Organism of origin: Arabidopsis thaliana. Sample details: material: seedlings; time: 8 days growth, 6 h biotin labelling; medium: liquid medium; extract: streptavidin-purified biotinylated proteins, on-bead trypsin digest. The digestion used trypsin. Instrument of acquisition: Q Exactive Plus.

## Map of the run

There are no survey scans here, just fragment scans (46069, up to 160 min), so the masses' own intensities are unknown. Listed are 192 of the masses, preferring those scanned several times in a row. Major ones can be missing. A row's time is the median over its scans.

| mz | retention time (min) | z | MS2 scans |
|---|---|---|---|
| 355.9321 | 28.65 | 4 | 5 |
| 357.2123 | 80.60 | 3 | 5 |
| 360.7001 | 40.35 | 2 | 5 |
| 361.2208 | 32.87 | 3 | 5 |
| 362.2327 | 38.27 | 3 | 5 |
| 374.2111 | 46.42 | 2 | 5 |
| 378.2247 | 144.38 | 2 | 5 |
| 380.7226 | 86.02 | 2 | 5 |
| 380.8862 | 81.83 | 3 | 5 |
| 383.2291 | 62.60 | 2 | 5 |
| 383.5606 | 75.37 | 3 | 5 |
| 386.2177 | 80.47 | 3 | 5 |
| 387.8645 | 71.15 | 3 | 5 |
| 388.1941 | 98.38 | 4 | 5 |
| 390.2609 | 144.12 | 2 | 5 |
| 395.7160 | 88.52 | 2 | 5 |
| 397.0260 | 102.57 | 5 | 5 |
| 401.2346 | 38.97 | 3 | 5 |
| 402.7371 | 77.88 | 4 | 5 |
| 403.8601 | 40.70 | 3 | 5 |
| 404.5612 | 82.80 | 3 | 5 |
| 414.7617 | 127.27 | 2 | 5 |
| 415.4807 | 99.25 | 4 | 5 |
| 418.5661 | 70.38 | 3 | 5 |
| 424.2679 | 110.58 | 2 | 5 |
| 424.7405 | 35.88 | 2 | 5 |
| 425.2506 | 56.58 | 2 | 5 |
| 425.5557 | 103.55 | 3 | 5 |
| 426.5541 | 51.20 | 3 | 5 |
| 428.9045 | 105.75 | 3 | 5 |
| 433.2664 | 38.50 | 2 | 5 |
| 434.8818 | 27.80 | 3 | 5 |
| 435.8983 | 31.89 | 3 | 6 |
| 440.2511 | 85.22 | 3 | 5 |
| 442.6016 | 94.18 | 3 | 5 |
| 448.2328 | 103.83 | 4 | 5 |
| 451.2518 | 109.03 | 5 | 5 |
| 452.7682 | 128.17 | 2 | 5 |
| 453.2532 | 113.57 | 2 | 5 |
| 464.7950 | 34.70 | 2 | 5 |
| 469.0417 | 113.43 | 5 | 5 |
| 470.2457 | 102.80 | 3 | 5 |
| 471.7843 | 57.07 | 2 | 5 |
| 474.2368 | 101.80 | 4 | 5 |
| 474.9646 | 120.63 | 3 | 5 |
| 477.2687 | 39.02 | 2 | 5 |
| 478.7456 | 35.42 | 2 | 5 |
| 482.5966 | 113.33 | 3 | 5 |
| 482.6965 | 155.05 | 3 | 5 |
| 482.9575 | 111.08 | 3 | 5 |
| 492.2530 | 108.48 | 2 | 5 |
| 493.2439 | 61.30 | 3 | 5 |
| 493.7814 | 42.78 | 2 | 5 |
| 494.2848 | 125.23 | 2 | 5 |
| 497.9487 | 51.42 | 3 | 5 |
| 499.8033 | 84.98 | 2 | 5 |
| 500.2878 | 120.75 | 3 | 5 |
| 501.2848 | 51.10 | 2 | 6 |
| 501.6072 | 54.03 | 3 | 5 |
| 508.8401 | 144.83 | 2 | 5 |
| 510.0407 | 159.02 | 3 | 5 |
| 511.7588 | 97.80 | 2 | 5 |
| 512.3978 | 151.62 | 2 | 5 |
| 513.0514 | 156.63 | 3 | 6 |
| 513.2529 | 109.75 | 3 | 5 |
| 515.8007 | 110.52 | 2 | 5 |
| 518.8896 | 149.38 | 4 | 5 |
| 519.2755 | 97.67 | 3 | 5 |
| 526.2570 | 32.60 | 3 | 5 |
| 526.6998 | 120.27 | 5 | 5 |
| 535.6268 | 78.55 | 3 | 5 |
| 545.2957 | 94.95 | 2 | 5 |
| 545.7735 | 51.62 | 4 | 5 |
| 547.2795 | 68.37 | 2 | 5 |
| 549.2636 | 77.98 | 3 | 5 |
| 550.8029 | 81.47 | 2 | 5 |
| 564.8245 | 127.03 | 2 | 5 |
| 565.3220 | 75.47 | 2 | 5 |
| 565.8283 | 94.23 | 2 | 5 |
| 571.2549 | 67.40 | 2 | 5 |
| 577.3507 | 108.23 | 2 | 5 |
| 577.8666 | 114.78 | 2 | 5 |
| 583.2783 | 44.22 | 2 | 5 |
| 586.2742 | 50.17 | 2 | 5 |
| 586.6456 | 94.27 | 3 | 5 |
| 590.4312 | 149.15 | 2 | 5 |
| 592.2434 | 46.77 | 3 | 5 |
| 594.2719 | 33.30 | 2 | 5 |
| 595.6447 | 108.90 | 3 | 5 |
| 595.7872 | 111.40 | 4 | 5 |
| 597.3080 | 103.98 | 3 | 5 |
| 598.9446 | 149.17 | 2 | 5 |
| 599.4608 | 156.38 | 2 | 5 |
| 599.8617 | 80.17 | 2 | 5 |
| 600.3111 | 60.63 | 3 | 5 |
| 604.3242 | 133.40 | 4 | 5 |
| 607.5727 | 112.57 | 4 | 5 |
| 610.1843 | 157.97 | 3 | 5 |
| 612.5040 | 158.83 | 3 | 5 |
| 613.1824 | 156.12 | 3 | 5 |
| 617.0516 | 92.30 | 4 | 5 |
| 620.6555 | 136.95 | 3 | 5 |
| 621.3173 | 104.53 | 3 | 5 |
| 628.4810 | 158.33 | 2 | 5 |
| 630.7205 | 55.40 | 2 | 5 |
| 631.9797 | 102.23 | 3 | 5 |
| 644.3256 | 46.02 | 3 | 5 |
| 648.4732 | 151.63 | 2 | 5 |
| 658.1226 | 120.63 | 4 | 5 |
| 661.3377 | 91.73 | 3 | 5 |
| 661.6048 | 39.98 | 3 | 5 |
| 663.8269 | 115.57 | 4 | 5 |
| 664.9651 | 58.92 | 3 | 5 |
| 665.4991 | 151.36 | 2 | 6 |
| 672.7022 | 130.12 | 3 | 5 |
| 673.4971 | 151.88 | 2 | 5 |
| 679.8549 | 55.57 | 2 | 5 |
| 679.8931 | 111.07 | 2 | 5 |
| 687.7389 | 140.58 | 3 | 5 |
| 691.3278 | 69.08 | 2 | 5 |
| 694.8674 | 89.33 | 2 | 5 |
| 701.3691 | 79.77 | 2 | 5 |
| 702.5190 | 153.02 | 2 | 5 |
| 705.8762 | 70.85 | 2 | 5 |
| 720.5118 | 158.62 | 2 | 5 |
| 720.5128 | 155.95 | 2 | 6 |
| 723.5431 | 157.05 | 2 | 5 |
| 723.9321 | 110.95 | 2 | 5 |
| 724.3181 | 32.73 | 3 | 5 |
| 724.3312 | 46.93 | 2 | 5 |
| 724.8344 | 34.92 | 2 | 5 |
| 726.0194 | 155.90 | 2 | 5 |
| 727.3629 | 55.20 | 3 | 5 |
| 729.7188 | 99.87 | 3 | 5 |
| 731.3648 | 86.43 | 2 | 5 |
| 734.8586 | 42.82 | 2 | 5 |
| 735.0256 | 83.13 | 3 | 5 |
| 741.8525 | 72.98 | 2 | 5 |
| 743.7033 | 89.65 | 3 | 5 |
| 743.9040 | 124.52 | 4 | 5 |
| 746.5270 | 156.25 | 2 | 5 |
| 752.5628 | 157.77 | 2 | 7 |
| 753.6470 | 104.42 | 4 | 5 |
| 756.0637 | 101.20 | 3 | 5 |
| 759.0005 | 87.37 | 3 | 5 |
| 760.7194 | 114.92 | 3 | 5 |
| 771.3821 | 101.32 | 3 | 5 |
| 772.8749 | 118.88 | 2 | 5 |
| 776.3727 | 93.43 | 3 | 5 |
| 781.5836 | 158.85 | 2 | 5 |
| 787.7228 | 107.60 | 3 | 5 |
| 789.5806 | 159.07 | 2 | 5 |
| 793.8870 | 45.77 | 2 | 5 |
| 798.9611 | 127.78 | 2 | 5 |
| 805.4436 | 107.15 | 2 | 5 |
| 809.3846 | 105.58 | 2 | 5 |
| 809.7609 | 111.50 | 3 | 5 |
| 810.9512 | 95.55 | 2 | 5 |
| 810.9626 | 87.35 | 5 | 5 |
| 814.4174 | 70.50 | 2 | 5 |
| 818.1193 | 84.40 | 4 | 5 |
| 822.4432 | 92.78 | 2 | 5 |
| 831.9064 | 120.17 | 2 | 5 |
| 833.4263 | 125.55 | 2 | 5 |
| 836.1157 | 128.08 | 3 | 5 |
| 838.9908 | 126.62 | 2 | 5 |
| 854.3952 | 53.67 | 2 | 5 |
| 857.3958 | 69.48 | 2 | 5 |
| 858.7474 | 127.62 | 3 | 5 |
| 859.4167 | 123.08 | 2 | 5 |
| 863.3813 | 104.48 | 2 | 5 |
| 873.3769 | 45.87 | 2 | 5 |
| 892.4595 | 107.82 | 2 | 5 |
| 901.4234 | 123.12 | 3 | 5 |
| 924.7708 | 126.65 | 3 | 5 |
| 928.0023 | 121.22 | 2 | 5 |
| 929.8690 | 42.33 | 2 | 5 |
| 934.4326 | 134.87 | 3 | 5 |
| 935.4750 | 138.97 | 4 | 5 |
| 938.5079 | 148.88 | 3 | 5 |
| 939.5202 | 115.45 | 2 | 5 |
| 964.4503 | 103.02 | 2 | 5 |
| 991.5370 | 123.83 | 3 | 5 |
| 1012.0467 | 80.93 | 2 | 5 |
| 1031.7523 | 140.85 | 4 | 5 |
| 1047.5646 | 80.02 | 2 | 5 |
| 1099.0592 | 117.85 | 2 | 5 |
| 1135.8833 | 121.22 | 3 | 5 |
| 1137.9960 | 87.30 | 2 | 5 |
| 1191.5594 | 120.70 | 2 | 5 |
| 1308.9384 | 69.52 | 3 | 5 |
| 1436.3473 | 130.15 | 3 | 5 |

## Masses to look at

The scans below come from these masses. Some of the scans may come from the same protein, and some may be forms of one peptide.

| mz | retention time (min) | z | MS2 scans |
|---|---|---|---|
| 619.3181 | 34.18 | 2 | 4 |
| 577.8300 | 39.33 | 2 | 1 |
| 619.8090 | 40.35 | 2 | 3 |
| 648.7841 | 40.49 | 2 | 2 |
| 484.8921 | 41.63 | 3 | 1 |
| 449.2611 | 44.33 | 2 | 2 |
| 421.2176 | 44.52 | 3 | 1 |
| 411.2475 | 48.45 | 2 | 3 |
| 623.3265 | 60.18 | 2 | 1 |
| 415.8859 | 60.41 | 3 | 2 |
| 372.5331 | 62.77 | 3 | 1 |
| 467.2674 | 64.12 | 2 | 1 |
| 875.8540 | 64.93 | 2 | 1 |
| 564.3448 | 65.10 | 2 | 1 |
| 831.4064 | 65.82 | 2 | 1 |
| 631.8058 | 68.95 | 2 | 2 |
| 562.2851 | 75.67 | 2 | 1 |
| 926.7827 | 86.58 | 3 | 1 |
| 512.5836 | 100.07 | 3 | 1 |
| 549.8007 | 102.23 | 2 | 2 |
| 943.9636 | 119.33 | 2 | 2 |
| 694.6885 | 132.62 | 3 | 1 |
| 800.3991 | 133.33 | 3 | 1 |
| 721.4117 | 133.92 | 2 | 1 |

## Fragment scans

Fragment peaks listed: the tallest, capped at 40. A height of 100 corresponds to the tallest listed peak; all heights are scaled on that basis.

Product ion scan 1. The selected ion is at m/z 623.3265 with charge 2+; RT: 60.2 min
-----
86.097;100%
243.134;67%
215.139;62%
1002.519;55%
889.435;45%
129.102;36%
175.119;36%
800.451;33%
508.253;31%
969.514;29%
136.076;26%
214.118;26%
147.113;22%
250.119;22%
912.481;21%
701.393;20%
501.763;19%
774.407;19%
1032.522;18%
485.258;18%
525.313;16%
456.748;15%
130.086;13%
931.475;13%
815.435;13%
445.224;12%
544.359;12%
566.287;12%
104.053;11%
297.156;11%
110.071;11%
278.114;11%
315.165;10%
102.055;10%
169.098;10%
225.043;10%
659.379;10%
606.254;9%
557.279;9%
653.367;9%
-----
Call: VNTMFQHIQK, confident
Marked peaks:
* 86.097 = imm L/I
* 104.053 = imm M
* 110.071 = imm H
* 129.102 = y1-18
* 130.086 = y1-17
* 147.113 = y1
* 214.118 = b2
* 297.156 = b3-18
* 315.165 = b3
* 508.253 = y8-17(2+)
* 525.313 = y4
* 653.367 = y5
* 800.451 = y6
* 931.475 = y7
* 1032.522 = y8

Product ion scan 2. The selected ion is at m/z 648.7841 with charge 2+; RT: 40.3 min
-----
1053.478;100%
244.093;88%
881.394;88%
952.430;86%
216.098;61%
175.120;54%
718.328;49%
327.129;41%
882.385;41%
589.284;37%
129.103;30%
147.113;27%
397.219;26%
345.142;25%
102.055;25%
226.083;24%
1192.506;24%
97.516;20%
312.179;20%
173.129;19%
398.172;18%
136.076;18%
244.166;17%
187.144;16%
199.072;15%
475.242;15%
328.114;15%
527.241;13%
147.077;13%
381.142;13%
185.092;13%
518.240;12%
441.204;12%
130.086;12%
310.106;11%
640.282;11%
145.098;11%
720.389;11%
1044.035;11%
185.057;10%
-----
Call: NETAYENYHR, confident
Marked peaks:
* 102.055 = imm E
* 136.076 = imm Y
* 175.120 = y1
* 216.098 = a2
* 226.083 = b2-18
* 244.093 = b2
* 312.179 = y2
* 327.129 = b3-18
* 328.114 = b3-17
* 345.142 = b3
* 398.172 = b4-18
* 441.204 = y6(2+)
* 475.242 = y3
* 518.240 = y8-18(2+)
* 527.241 = y8(2+)
* 589.284 = y4
* 718.328 = y5
* 881.394 = y6
* 952.430 = y7
* 1053.478 = y8

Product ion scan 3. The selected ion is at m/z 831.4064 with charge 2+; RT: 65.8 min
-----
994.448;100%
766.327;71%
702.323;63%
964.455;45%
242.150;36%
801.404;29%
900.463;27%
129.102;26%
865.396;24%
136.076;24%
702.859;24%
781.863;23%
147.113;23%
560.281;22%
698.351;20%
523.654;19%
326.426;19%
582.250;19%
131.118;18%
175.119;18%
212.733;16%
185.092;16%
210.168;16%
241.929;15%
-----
Call: IQENNVVVPEM[+15.9949]AM[+15.9949]R, fairly confident
Marked peaks:
* 175.119 = y1
* 242.150 = b2
* 582.250 = b5-17
* 698.351 = b6
* 702.323 = y12-17(2+)
* 766.327 = y6
* 865.396 = y7
* 900.463 = y8-64
* 964.455 = y8

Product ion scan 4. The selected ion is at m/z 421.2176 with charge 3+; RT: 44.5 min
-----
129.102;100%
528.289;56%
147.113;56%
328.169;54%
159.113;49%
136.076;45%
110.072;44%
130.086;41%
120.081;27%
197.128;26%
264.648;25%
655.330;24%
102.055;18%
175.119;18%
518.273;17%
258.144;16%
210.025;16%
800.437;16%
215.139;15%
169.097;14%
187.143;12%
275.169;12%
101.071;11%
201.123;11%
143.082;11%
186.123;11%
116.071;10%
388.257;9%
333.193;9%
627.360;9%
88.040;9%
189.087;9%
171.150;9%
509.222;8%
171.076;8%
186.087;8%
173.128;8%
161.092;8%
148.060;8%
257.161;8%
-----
Call: VNTM[+15.9949]FQHIQK, fairly confident
Marked peaks:
* 101.071 = imm Q
* 110.072 = imm H
* 120.081 = imm F
* 129.102 = y1-18
* 130.086 = y1-17
* 147.113 = y1
* 186.123 = a2
* 257.161 = y2-18
* 258.144 = y2-17
* 275.169 = y2
* 388.257 = y3
* 800.437 = y6

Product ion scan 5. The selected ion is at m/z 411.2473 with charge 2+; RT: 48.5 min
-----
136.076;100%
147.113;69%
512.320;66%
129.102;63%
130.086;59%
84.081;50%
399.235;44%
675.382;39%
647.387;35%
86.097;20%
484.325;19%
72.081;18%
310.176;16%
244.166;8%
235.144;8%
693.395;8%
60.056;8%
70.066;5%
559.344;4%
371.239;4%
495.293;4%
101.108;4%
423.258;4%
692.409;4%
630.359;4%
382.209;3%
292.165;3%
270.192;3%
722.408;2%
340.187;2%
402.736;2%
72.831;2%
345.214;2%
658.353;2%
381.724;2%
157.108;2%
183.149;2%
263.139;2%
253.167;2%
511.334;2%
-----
Call: no reliable match

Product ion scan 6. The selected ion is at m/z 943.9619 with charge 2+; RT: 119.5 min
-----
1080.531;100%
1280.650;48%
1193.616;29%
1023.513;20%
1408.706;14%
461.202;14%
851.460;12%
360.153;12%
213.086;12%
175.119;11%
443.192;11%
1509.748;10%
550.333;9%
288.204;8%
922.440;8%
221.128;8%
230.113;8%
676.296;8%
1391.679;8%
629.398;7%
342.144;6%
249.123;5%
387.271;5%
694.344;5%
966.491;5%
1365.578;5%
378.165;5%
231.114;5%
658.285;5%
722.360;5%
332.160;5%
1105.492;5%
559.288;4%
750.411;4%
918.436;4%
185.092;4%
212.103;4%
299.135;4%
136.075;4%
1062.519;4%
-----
Call: ETFTQSIGGDTAEYVLR, confident
Marked peaks:
* 136.075 = imm Y
* 175.119 = y1
* 212.103 = internal TQ-18
* 213.086 = b2-18
* 221.128 = internal TF-28
* 230.113 = internal TQ
* 231.114 = internal TF-18
* 249.123 = internal TF
* 288.204 = y2
* 360.153 = b3-18
* 378.165 = b3
* 387.271 = y3
* 461.202 = b4-18
* 550.333 = y4
* 676.296 = b6-18
* 750.411 = y6
* 851.460 = y7
* 966.491 = y8
* 1023.513 = y9
* 1062.519 = y10-18
* 1080.531 = y10
* 1193.616 = y11
* 1280.650 = y12
* 1391.679 = y13-17
* 1408.706 = y13
* 1509.748 = y14

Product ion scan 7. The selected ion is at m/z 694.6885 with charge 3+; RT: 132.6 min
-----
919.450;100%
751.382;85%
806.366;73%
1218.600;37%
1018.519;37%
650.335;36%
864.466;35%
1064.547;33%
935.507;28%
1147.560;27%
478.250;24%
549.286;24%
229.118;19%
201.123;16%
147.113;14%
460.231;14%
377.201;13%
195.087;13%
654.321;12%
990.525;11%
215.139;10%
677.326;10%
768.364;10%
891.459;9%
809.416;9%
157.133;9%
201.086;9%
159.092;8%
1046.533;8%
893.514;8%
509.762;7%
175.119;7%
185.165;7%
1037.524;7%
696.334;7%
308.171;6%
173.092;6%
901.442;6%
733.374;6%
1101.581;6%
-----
Call: VRYEEELVEAITTATTEK, confident
Marked peaks:
* 147.113 = y1
* 173.092 = internal TA
* 201.086 = internal EA
* 201.123 = internal VE-28
* 215.139 = internal IT
* 229.118 = internal VE
* 377.201 = y3
* 460.231 = b7(2+)
* 478.250 = y4
* 509.762 = b8(2+)
* 549.286 = y5
* 650.335 = y6
* 677.326 = b5
* 733.374 = y7-18
* 751.382 = y7
* 806.366 = b6
* 864.466 = y8
* 891.459 = a7
* 901.442 = b7-18
* 919.450 = b7
* 935.507 = y9
* 990.525 = a8
* 1018.519 = b8
* 1046.533 = y10-18
* 1064.547 = y10
* 1147.560 = b9
* 1218.600 = b10
Probable second peptide in the scan: GHLSVSDLLDYINPSHNAK [z=3] - b2 195.087, b3 308.171, b7 696.334, b8 809.416, b10 1037.524

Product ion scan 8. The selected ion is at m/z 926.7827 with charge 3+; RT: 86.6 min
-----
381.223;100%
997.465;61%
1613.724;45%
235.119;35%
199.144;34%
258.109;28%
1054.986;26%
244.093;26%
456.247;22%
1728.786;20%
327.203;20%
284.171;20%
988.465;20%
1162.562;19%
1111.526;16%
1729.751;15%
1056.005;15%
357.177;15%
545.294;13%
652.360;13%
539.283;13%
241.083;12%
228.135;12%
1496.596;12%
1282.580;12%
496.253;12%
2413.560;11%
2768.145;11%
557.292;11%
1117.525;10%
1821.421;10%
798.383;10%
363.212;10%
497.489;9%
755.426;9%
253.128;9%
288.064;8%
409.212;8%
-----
Call: VVQETIDPNANIEFRPNTEDDPHK, fairly confident
Marked peaks:
* 199.144 = b2
* 228.135 = internal VQ
* 235.119 = internal PH
* 258.109 = internal QE
* 284.171 = y2
* 327.203 = b3
* 357.177 = internal VQE
* 363.212 = y3-18
* 381.223 = y3
* 456.247 = b4
* 496.253 = y4
* 539.283 = b5-18
* 557.292 = b5
* 652.360 = b6-18
* 988.465 = y17-18(2+)
* 997.465 = y17(2+)
* 1054.986 = y18(2+)
* 1111.526 = y19(2+)

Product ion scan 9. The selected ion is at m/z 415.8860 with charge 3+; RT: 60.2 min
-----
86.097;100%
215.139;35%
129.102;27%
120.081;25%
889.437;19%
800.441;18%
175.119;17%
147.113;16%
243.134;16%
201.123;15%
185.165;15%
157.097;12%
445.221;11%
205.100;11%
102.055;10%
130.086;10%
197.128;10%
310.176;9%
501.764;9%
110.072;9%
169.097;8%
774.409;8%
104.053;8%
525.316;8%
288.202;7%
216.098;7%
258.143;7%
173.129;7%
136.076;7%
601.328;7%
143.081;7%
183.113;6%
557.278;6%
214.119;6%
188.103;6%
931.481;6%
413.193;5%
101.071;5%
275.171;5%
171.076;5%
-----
The same neutral mass as scan 1, at another charge and at about the same time. Recurring here: that scan's b2, y1, y4, y6 and y7.
Call: VNTMFQHIQK, confident
Marked peaks:
* 86.097 = imm L/I
* 101.071 = imm Q
* 104.053 = imm M
* 110.072 = imm H
* 120.081 = imm F
* 129.102 = y1-18
* 130.086 = y1-17
* 147.113 = y1
* 188.103 = internal NT-28
* 214.119 = b2
* 216.098 = internal NT
* 258.143 = y2-17
* 275.171 = y2
* 413.193 = internal FQH
* 525.316 = y4
* 800.441 = y6
* 931.481 = y7

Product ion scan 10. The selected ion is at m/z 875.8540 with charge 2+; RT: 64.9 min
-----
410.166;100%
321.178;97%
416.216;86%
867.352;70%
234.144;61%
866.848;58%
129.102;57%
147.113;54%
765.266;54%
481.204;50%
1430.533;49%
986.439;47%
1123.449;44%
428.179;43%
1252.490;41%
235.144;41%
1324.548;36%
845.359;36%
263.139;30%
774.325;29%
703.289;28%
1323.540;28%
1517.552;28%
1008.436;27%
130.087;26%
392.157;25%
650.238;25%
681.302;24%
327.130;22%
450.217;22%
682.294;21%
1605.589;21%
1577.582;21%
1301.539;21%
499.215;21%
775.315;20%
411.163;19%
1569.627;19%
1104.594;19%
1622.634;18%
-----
Call: no confident match

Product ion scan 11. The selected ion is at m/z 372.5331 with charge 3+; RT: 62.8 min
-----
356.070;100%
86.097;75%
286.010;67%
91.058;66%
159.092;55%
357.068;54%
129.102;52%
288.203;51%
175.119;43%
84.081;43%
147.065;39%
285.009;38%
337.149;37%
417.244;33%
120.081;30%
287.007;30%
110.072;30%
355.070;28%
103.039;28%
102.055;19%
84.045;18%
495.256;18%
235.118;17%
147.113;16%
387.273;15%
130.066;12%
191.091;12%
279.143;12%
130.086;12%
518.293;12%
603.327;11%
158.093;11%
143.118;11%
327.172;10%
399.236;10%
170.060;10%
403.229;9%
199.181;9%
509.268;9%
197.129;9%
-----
Call: ESKPAWELR, confident
Marked peaks:
* 84.045 = imm E-18
* 84.081 = imm K-17
* 86.097 = imm L/I
* 102.055 = a1
* 158.093 = y1-17
* 159.092 = imm W
* 175.119 = y1
* 288.203 = y2
* 327.172 = b3-18
* 399.236 = y3-18
* 417.244 = y3
* 495.256 = b5-18
* 603.327 = y4

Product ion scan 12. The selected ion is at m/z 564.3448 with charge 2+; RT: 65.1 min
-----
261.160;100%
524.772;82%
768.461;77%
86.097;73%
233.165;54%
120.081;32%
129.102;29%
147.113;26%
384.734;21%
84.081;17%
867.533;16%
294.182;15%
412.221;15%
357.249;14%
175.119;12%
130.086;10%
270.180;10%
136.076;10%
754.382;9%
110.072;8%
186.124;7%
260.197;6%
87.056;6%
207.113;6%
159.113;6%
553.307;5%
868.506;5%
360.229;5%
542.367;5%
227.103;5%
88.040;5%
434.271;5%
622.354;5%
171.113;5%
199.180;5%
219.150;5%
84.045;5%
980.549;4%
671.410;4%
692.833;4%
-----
Call: IFVPEGKPLK, confident
Marked peaks:
* 84.045 = imm E-18
* 84.081 = imm K-17
* 86.097 = imm L/I
* 120.081 = imm F
* 129.102 = y1-18
* 130.086 = y1-17
* 147.113 = y1
* 186.124 = internal GK
* 227.103 = internal PE
* 233.165 = a2
* 260.197 = y2
* 261.160 = b2
* 357.249 = y3
* 360.229 = b3
* 384.734 = y7(2+)
* 412.221 = internal PEGK
* 434.271 = y8(2+)
* 542.367 = y5
* 622.354 = internal PEGKPL
* 671.410 = y6
* 768.461 = y7
* 867.533 = y8
* 868.506 = b8

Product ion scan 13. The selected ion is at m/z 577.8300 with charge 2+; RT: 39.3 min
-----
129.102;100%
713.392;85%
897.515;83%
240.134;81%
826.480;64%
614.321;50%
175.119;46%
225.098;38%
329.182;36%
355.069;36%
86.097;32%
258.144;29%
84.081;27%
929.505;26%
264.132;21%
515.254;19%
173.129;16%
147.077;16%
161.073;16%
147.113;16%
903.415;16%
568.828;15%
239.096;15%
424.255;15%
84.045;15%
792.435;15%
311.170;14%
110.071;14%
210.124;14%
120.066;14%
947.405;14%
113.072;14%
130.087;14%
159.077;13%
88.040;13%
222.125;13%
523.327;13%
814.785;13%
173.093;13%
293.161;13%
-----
Call: EKAIVVQPDR, confident
Marked peaks:
* 84.045 = imm E-18
* 84.081 = imm K-17
* 86.097 = imm L/I
* 88.040 = imm D
* 175.119 = y1
* 240.134 = b2-18
* 258.144 = b2
* 311.170 = b3-18
* 329.182 = b3
* 424.255 = b4-18
* 515.254 = y4
* 523.327 = b5-18
* 568.828 = precursor-18(2+)
* 614.321 = y5
* 713.392 = y6
* 826.480 = y7
* 897.515 = y8

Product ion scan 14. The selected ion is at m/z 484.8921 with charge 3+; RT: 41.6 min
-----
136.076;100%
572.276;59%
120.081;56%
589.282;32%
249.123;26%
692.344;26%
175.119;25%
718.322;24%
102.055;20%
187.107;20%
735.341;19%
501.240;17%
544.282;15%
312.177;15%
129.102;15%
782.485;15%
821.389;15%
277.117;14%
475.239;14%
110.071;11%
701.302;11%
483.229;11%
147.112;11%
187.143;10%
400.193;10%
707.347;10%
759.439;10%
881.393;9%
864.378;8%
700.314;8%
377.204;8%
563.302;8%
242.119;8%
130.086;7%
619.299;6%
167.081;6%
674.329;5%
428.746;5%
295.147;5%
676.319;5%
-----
Compared with scan 2, the neutral mass is about 156.10 Da heavier. Recurring here: that scan's y1, y2, y3, y4, y5 and y6. Moved by the same mass: scan 2's b2 to 400.193 (b3 here), b3 to 501.240 (b4 here).
Call: RNETAYENYHR, confident
Marked peaks:
* 102.055 = imm E
* 110.071 = imm H
* 136.076 = imm Y
* 175.119 = y1
* 242.119 = b4-18(2+)
* 295.147 = y4(2+)
* 312.177 = y2
* 400.193 = b3
* 475.239 = y3
* 483.229 = b4-18
* 501.240 = b4
* 544.282 = a5
* 572.276 = b5
* 589.282 = y4
* 700.314 = y5-18
* 701.302 = y5-17
* 707.347 = a6
* 718.322 = y5
* 735.341 = b6
* 864.378 = b7
* 881.393 = y6

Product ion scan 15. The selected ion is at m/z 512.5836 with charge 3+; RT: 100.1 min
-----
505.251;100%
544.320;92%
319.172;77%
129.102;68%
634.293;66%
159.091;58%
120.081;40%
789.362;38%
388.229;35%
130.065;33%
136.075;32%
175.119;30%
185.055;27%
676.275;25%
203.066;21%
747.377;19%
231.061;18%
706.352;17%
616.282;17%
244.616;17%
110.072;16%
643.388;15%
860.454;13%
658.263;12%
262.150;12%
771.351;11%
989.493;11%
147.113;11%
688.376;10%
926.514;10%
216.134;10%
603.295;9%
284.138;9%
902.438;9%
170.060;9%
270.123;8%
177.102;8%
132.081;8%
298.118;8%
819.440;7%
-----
Call: DDTSKELLEWGSR, confident
Marked peaks:
* 159.091 = imm W
* 175.119 = y1
* 203.066 = a2
* 216.134 = internal SK
* 231.061 = b2
* 244.616 = y4-17(2+)
* 262.150 = y2
* 319.172 = y3
* 505.251 = y4
* 616.282 = y5-18
* 634.293 = y5
* 658.263 = b6-18
* 676.275 = b6
* 747.377 = y6
* 771.351 = b7-18
* 789.362 = b7
* 860.454 = y7
* 902.438 = b8

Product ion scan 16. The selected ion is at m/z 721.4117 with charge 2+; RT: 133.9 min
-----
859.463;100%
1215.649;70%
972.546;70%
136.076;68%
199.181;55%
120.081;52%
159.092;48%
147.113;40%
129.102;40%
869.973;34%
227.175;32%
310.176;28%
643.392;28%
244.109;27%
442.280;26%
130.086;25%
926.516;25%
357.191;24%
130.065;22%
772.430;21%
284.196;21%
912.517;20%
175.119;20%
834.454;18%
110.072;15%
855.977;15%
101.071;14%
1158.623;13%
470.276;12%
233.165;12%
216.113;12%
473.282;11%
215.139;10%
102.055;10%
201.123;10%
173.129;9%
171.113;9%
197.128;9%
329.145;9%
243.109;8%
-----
Call: ILGWLSEGLGLQR, confident
Marked peaks:
* 101.071 = imm Q
* 102.055 = imm E
* 159.092 = imm W
* 171.113 = internal LG
* 173.129 = internal LS-28
* 175.119 = y1
* 199.181 = a2
* 201.123 = internal LS
* 216.113 = internal GW-28
* 227.175 = b2
* 244.109 = internal GW
* 284.196 = b3
* 357.191 = internal LGW
* 442.280 = a4
* 470.276 = b4
* 473.282 = y4
* 643.392 = y6
* 772.430 = y7
* 859.463 = y8
* 972.546 = y9
* 1158.623 = y10
* 1215.649 = y11

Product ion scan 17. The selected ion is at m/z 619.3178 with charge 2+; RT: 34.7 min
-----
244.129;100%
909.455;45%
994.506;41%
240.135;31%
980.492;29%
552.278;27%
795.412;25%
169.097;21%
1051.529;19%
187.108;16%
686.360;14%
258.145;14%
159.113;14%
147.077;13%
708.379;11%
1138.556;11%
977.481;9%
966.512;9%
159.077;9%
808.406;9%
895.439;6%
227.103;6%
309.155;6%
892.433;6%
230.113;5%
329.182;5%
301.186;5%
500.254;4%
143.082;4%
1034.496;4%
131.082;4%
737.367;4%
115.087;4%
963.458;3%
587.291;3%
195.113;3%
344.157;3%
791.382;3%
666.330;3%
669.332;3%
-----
Call: VSAANSRPPNPQ, confident
Marked peaks:
* 115.087 = internal AA-28
* 131.082 = internal SA-28
* 143.082 = internal AA
* 147.077 = y1
* 159.077 = internal SA
* 159.113 = a2
* 169.097 = b2-18
* 187.108 = b2
* 195.113 = internal PP
* 227.103 = y2-17
* 230.113 = internal SAA
* 240.135 = b3-18
* 244.129 = y2
* 258.145 = b3
* 301.186 = a4
* 309.155 = internal PPN
* 329.182 = b4
* 344.157 = internal SAAN
* 552.278 = y5
* 669.332 = b7-17
* 686.360 = b7
* 708.379 = y6
* 795.412 = y7
* 892.433 = y8-17
* 909.455 = y8
* 963.458 = y9-17
* 966.512 = a10
* 977.481 = b10-17
* 980.492 = y9
* 994.506 = b10
* 1034.496 = y10-17
* 1051.529 = y10
* 1138.556 = y11

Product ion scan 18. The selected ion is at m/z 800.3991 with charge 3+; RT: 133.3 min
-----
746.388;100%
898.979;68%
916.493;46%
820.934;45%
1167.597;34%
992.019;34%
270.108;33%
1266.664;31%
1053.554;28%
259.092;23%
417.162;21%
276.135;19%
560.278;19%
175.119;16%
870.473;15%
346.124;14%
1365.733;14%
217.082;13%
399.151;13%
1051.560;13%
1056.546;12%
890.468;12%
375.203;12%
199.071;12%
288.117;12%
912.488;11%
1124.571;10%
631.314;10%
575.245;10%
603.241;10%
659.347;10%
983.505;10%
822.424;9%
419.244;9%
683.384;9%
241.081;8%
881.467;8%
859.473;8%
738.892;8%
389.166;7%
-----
Call: ASEEWGVFQVVNHGIPTELMR, confident
Marked peaks:
* 175.119 = y1
* 199.071 = internal SE-18
* 217.082 = internal SE
* 241.081 = internal EE-18
* 259.092 = internal EE
* 270.108 = b3-18
* 276.135 = internal FQ
* 288.117 = b3
* 346.124 = internal SEE
* 375.203 = internal VFQ
* 389.166 = a4
* 399.151 = b4-18
* 417.162 = b4
* 419.244 = y3
* 575.245 = a5
* 603.241 = b5
* 738.892 = y13-17(2+)
* 746.388 = y6
* 820.934 = y14(2+)
* 859.473 = y7
* 870.473 = y15(2+)
* 890.468 = y16-17(2+)
* 898.979 = y16(2+)
* 916.493 = y8
* 983.505 = y17-17(2+)
* 992.019 = y17(2+)
* 1053.554 = y9
* 1056.546 = y18(2+)
* 1167.597 = y10
* 1266.664 = y11
* 1365.733 = y12

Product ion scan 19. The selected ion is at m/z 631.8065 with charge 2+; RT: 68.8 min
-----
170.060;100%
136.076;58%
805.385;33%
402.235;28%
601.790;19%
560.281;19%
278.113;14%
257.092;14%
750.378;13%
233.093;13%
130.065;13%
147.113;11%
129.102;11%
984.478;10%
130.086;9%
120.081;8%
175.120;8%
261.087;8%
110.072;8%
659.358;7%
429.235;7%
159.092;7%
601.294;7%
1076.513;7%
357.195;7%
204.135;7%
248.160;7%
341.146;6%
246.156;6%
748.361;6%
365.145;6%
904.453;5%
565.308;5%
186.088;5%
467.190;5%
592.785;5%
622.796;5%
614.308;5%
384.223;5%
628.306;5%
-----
Call: no confident match

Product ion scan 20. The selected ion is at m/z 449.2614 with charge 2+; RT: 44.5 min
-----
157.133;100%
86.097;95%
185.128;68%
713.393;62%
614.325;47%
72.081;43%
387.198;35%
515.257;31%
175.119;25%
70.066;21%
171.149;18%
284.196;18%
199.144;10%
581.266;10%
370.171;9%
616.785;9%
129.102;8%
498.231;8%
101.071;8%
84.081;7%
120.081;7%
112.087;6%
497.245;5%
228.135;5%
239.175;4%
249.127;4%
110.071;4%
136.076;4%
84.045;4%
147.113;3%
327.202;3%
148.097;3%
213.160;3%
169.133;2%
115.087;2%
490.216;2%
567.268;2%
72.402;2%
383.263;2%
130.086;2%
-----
Compared with scan 13, this peptide measures about 257.14 Da lighter. Shared peaks include scan 13's y1, y4, y5 and y6.
Call: AIVVQPDR, confident
Marked peaks:
* 70.066 = imm P
* 72.081 = imm V
* 84.045 = imm Q-17
* 86.097 = imm L/I
* 101.071 = imm Q
* 112.087 = imm R-17
* 157.133 = a2
* 171.149 = internal VV-28
* 175.119 = y1
* 185.128 = b2
* 199.144 = internal VV
* 213.160 = internal IV
* 228.135 = internal VQ
* 249.127 = y4-18(2+)
* 284.196 = b3
* 327.202 = internal VVQ
* 370.171 = y3-17
* 383.263 = b4
* 387.198 = y3
* 497.245 = y4-18
* 498.231 = y4-17
* 515.257 = y4
* 614.325 = y5
* 713.393 = y6

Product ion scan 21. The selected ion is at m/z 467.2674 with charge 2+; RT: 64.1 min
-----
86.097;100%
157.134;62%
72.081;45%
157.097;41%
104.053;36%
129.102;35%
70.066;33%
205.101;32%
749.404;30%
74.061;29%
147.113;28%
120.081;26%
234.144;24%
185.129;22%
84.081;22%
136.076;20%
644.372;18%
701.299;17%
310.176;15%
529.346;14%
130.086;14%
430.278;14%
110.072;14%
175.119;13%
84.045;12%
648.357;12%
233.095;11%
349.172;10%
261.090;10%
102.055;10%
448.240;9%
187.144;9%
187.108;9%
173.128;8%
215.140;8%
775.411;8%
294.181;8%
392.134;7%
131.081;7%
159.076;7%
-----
Call: ALTSLVDSK, confident
Marked peaks:
* 72.081 = imm V
* 74.061 = imm T
* 84.081 = imm K-17
* 86.097 = imm L/I
* 129.102 = y1-18
* 130.086 = y1-17
* 147.113 = y1
* 157.134 = a2
* 185.129 = b2
* 187.144 = internal LT-28
* 215.140 = internal LT
* 234.144 = y2
* 349.172 = y3
* 448.240 = y4
* 648.357 = y6
* 749.404 = y7

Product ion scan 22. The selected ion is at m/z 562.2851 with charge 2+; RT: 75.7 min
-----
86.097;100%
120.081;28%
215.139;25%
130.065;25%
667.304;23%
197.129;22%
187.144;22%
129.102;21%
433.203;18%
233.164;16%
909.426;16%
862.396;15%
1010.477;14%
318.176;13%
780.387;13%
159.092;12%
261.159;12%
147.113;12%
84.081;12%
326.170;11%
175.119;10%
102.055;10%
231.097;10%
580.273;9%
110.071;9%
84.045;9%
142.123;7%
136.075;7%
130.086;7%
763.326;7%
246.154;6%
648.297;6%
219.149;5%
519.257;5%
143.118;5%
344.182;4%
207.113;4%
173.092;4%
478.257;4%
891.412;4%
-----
Call: ITEISFN[+0.9840]GNK, confident
Marked peaks:
* 84.045 = imm E-18
* 84.081 = imm K-17
* 86.097 = imm L/I
* 102.055 = imm E
* 120.081 = imm F
* 129.102 = y1-18
* 130.086 = y1-17
* 147.113 = y1
* 187.144 = a2
* 197.129 = b2-18
* 215.139 = b2
* 231.097 = internal TE
* 261.159 = y2
* 318.176 = y3
* 326.170 = b3-18
* 344.182 = b3
* 433.203 = y4
* 580.273 = y5
* 667.304 = y6
* 780.387 = y7
* 891.412 = y8-18
* 909.426 = y8
* 1010.477 = y9

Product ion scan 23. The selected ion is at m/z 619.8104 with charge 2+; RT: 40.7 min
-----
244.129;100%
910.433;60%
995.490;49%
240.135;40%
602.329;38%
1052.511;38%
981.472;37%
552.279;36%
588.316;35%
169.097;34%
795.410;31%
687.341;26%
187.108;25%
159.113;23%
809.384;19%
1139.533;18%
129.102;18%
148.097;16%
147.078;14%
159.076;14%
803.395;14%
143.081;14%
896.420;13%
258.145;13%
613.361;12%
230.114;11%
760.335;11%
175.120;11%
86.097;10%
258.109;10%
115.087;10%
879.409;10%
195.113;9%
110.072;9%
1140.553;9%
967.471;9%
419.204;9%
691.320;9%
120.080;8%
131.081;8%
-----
Compared with scan 17, this peptide measures about 0.99 Da heavier. Shared peaks include that scan's b2, b3, y1, y2, y5 and y7. Moved by the same mass: that scan's b7 to 687.341, b10 to 995.490, y8 to 910.433, y9 to 981.472, y10 to 1052.511.
Call: VSAAN[+0.9840]SRPPNPQ, confident
Marked peaks:
* 115.087 = internal AA-28
* 131.081 = internal SA-28
* 143.081 = internal AA
* 147.078 = y1
* 159.076 = internal SA
* 159.113 = a2
* 169.097 = b2-18
* 187.108 = b2
* 195.113 = internal PP
* 230.114 = internal SAA
* 240.135 = b3-18
* 244.129 = y2
* 258.109 = internal AAN[+0.9840]
* 258.145 = b3
* 552.279 = y5
* 687.341 = b7
* 795.410 = y7
* 910.433 = y8
* 981.472 = y9
* 995.490 = b10
* 1052.511 = y10
* 1139.533 = y11

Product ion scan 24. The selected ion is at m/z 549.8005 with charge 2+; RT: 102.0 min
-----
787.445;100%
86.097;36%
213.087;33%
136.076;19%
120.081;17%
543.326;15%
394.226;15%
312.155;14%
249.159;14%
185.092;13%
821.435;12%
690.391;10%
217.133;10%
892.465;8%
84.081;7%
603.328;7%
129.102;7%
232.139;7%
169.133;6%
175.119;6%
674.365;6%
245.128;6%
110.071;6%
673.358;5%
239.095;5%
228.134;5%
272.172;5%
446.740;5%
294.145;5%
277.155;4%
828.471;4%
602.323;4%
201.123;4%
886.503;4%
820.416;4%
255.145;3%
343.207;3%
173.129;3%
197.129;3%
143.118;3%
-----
Call: DPVPFSLAPR, confident
Marked peaks:
* 86.097 = imm L/I
* 120.081 = imm F
* 169.133 = internal PV-28
* 173.129 = internal SL-28
* 175.119 = y1
* 185.092 = a2
* 197.129 = internal PV
* 201.123 = internal SL
* 213.087 = b2
* 217.133 = internal PF-28
* 245.128 = internal PF
* 255.145 = y2-17
* 272.172 = y2
* 294.145 = b3-18
* 312.155 = b3
* 343.207 = y3
* 394.226 = y7(2+)
* 543.326 = y5
* 690.391 = y6
* 787.445 = y7

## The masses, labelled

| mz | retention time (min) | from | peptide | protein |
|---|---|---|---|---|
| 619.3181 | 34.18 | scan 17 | VSAANSRPPNPQ | PDC1 (or a close relative) |
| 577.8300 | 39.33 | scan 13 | EKAIVVQPDR | PDC1 |
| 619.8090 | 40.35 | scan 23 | VSAAN[+0.9840]SRPPNPQ | PDC1 (or a close relative) |
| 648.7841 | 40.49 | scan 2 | NETAYENYHR | PDC1 |
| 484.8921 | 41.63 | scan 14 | RNETAYENYHR | PDC1 |
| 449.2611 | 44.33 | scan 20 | AIVVQPDR | PDC1 |
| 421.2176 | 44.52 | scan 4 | VNTM[+15.9949]FQHIQK | PDC1 |
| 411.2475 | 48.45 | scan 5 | unknown | - |
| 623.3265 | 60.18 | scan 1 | VNTMFQHIQK | PDC1 |
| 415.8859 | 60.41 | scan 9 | VNTMFQHIQK | PDC1 |
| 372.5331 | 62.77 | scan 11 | ESKPAWELR | TOC34 |
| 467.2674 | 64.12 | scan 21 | ALTSLVDSK | At5g45510 |
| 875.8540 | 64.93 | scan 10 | unknown | - |
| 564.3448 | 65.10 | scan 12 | IFVPEGKPLK | PDC1 (or a close relative) |
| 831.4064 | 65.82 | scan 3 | IQENNVVVPEM[+15.9949]AM[+15.9949]R | At5g45510 |
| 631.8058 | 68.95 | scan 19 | unknown | - |
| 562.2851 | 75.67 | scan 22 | ITEISFN[+0.9840]GNK | TOC34 |
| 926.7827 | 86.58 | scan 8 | VVQETIDPNANIEFRPNTEDDPHK | UXS2 |
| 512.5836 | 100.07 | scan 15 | DDTSKELLEWGSR | PDC1 (or a close relative) |
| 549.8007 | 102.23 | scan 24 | DPVPFSLAPR | PDC1 |
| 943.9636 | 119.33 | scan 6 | ETFTQSIGGDTAEYVLR | FLS5 |
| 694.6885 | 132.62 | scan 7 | VRYEEELVEAITTATTEK | PDC1 |
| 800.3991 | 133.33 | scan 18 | ASEEWGVFQVVNHGIPTELMR | FLS5 |
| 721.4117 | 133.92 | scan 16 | ILGWLSEGLGLQR | FLS5 |

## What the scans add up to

- Scans 1, 2, 4, 7, 9, 12, 13, 14, 15, 17, 20, 23 and 24: 10 peptides of Pyruvate decarboxylase 1 (PDC1, O82647). These scans cover residues 223-232, 346-355, 382-402, 411-420, 552-569 and 583-607 of its 607 residues. 3 of the peptides could also come from a close relative.
- Scans 3 and 21: 2 peptides of Probable disease resistance protein At5g45510 (At5g45510, Q8VZC7). These scans cover residues 542-555 and 1044-1052 of its 1222 residues.
- Scans 6, 16 and 18: 3 peptides of Probable flavonol synthase 5 (FLS5, Q9FFQ4). These scans cover residues 53-73 and 157-186 of its 325 residues.
- Scans 11 and 22: 2 peptides of Translocase of chloroplast 34, chloroplastic (TOC34, Q38906). These scans cover residues 239-248 and 296-304 of its 313 residues.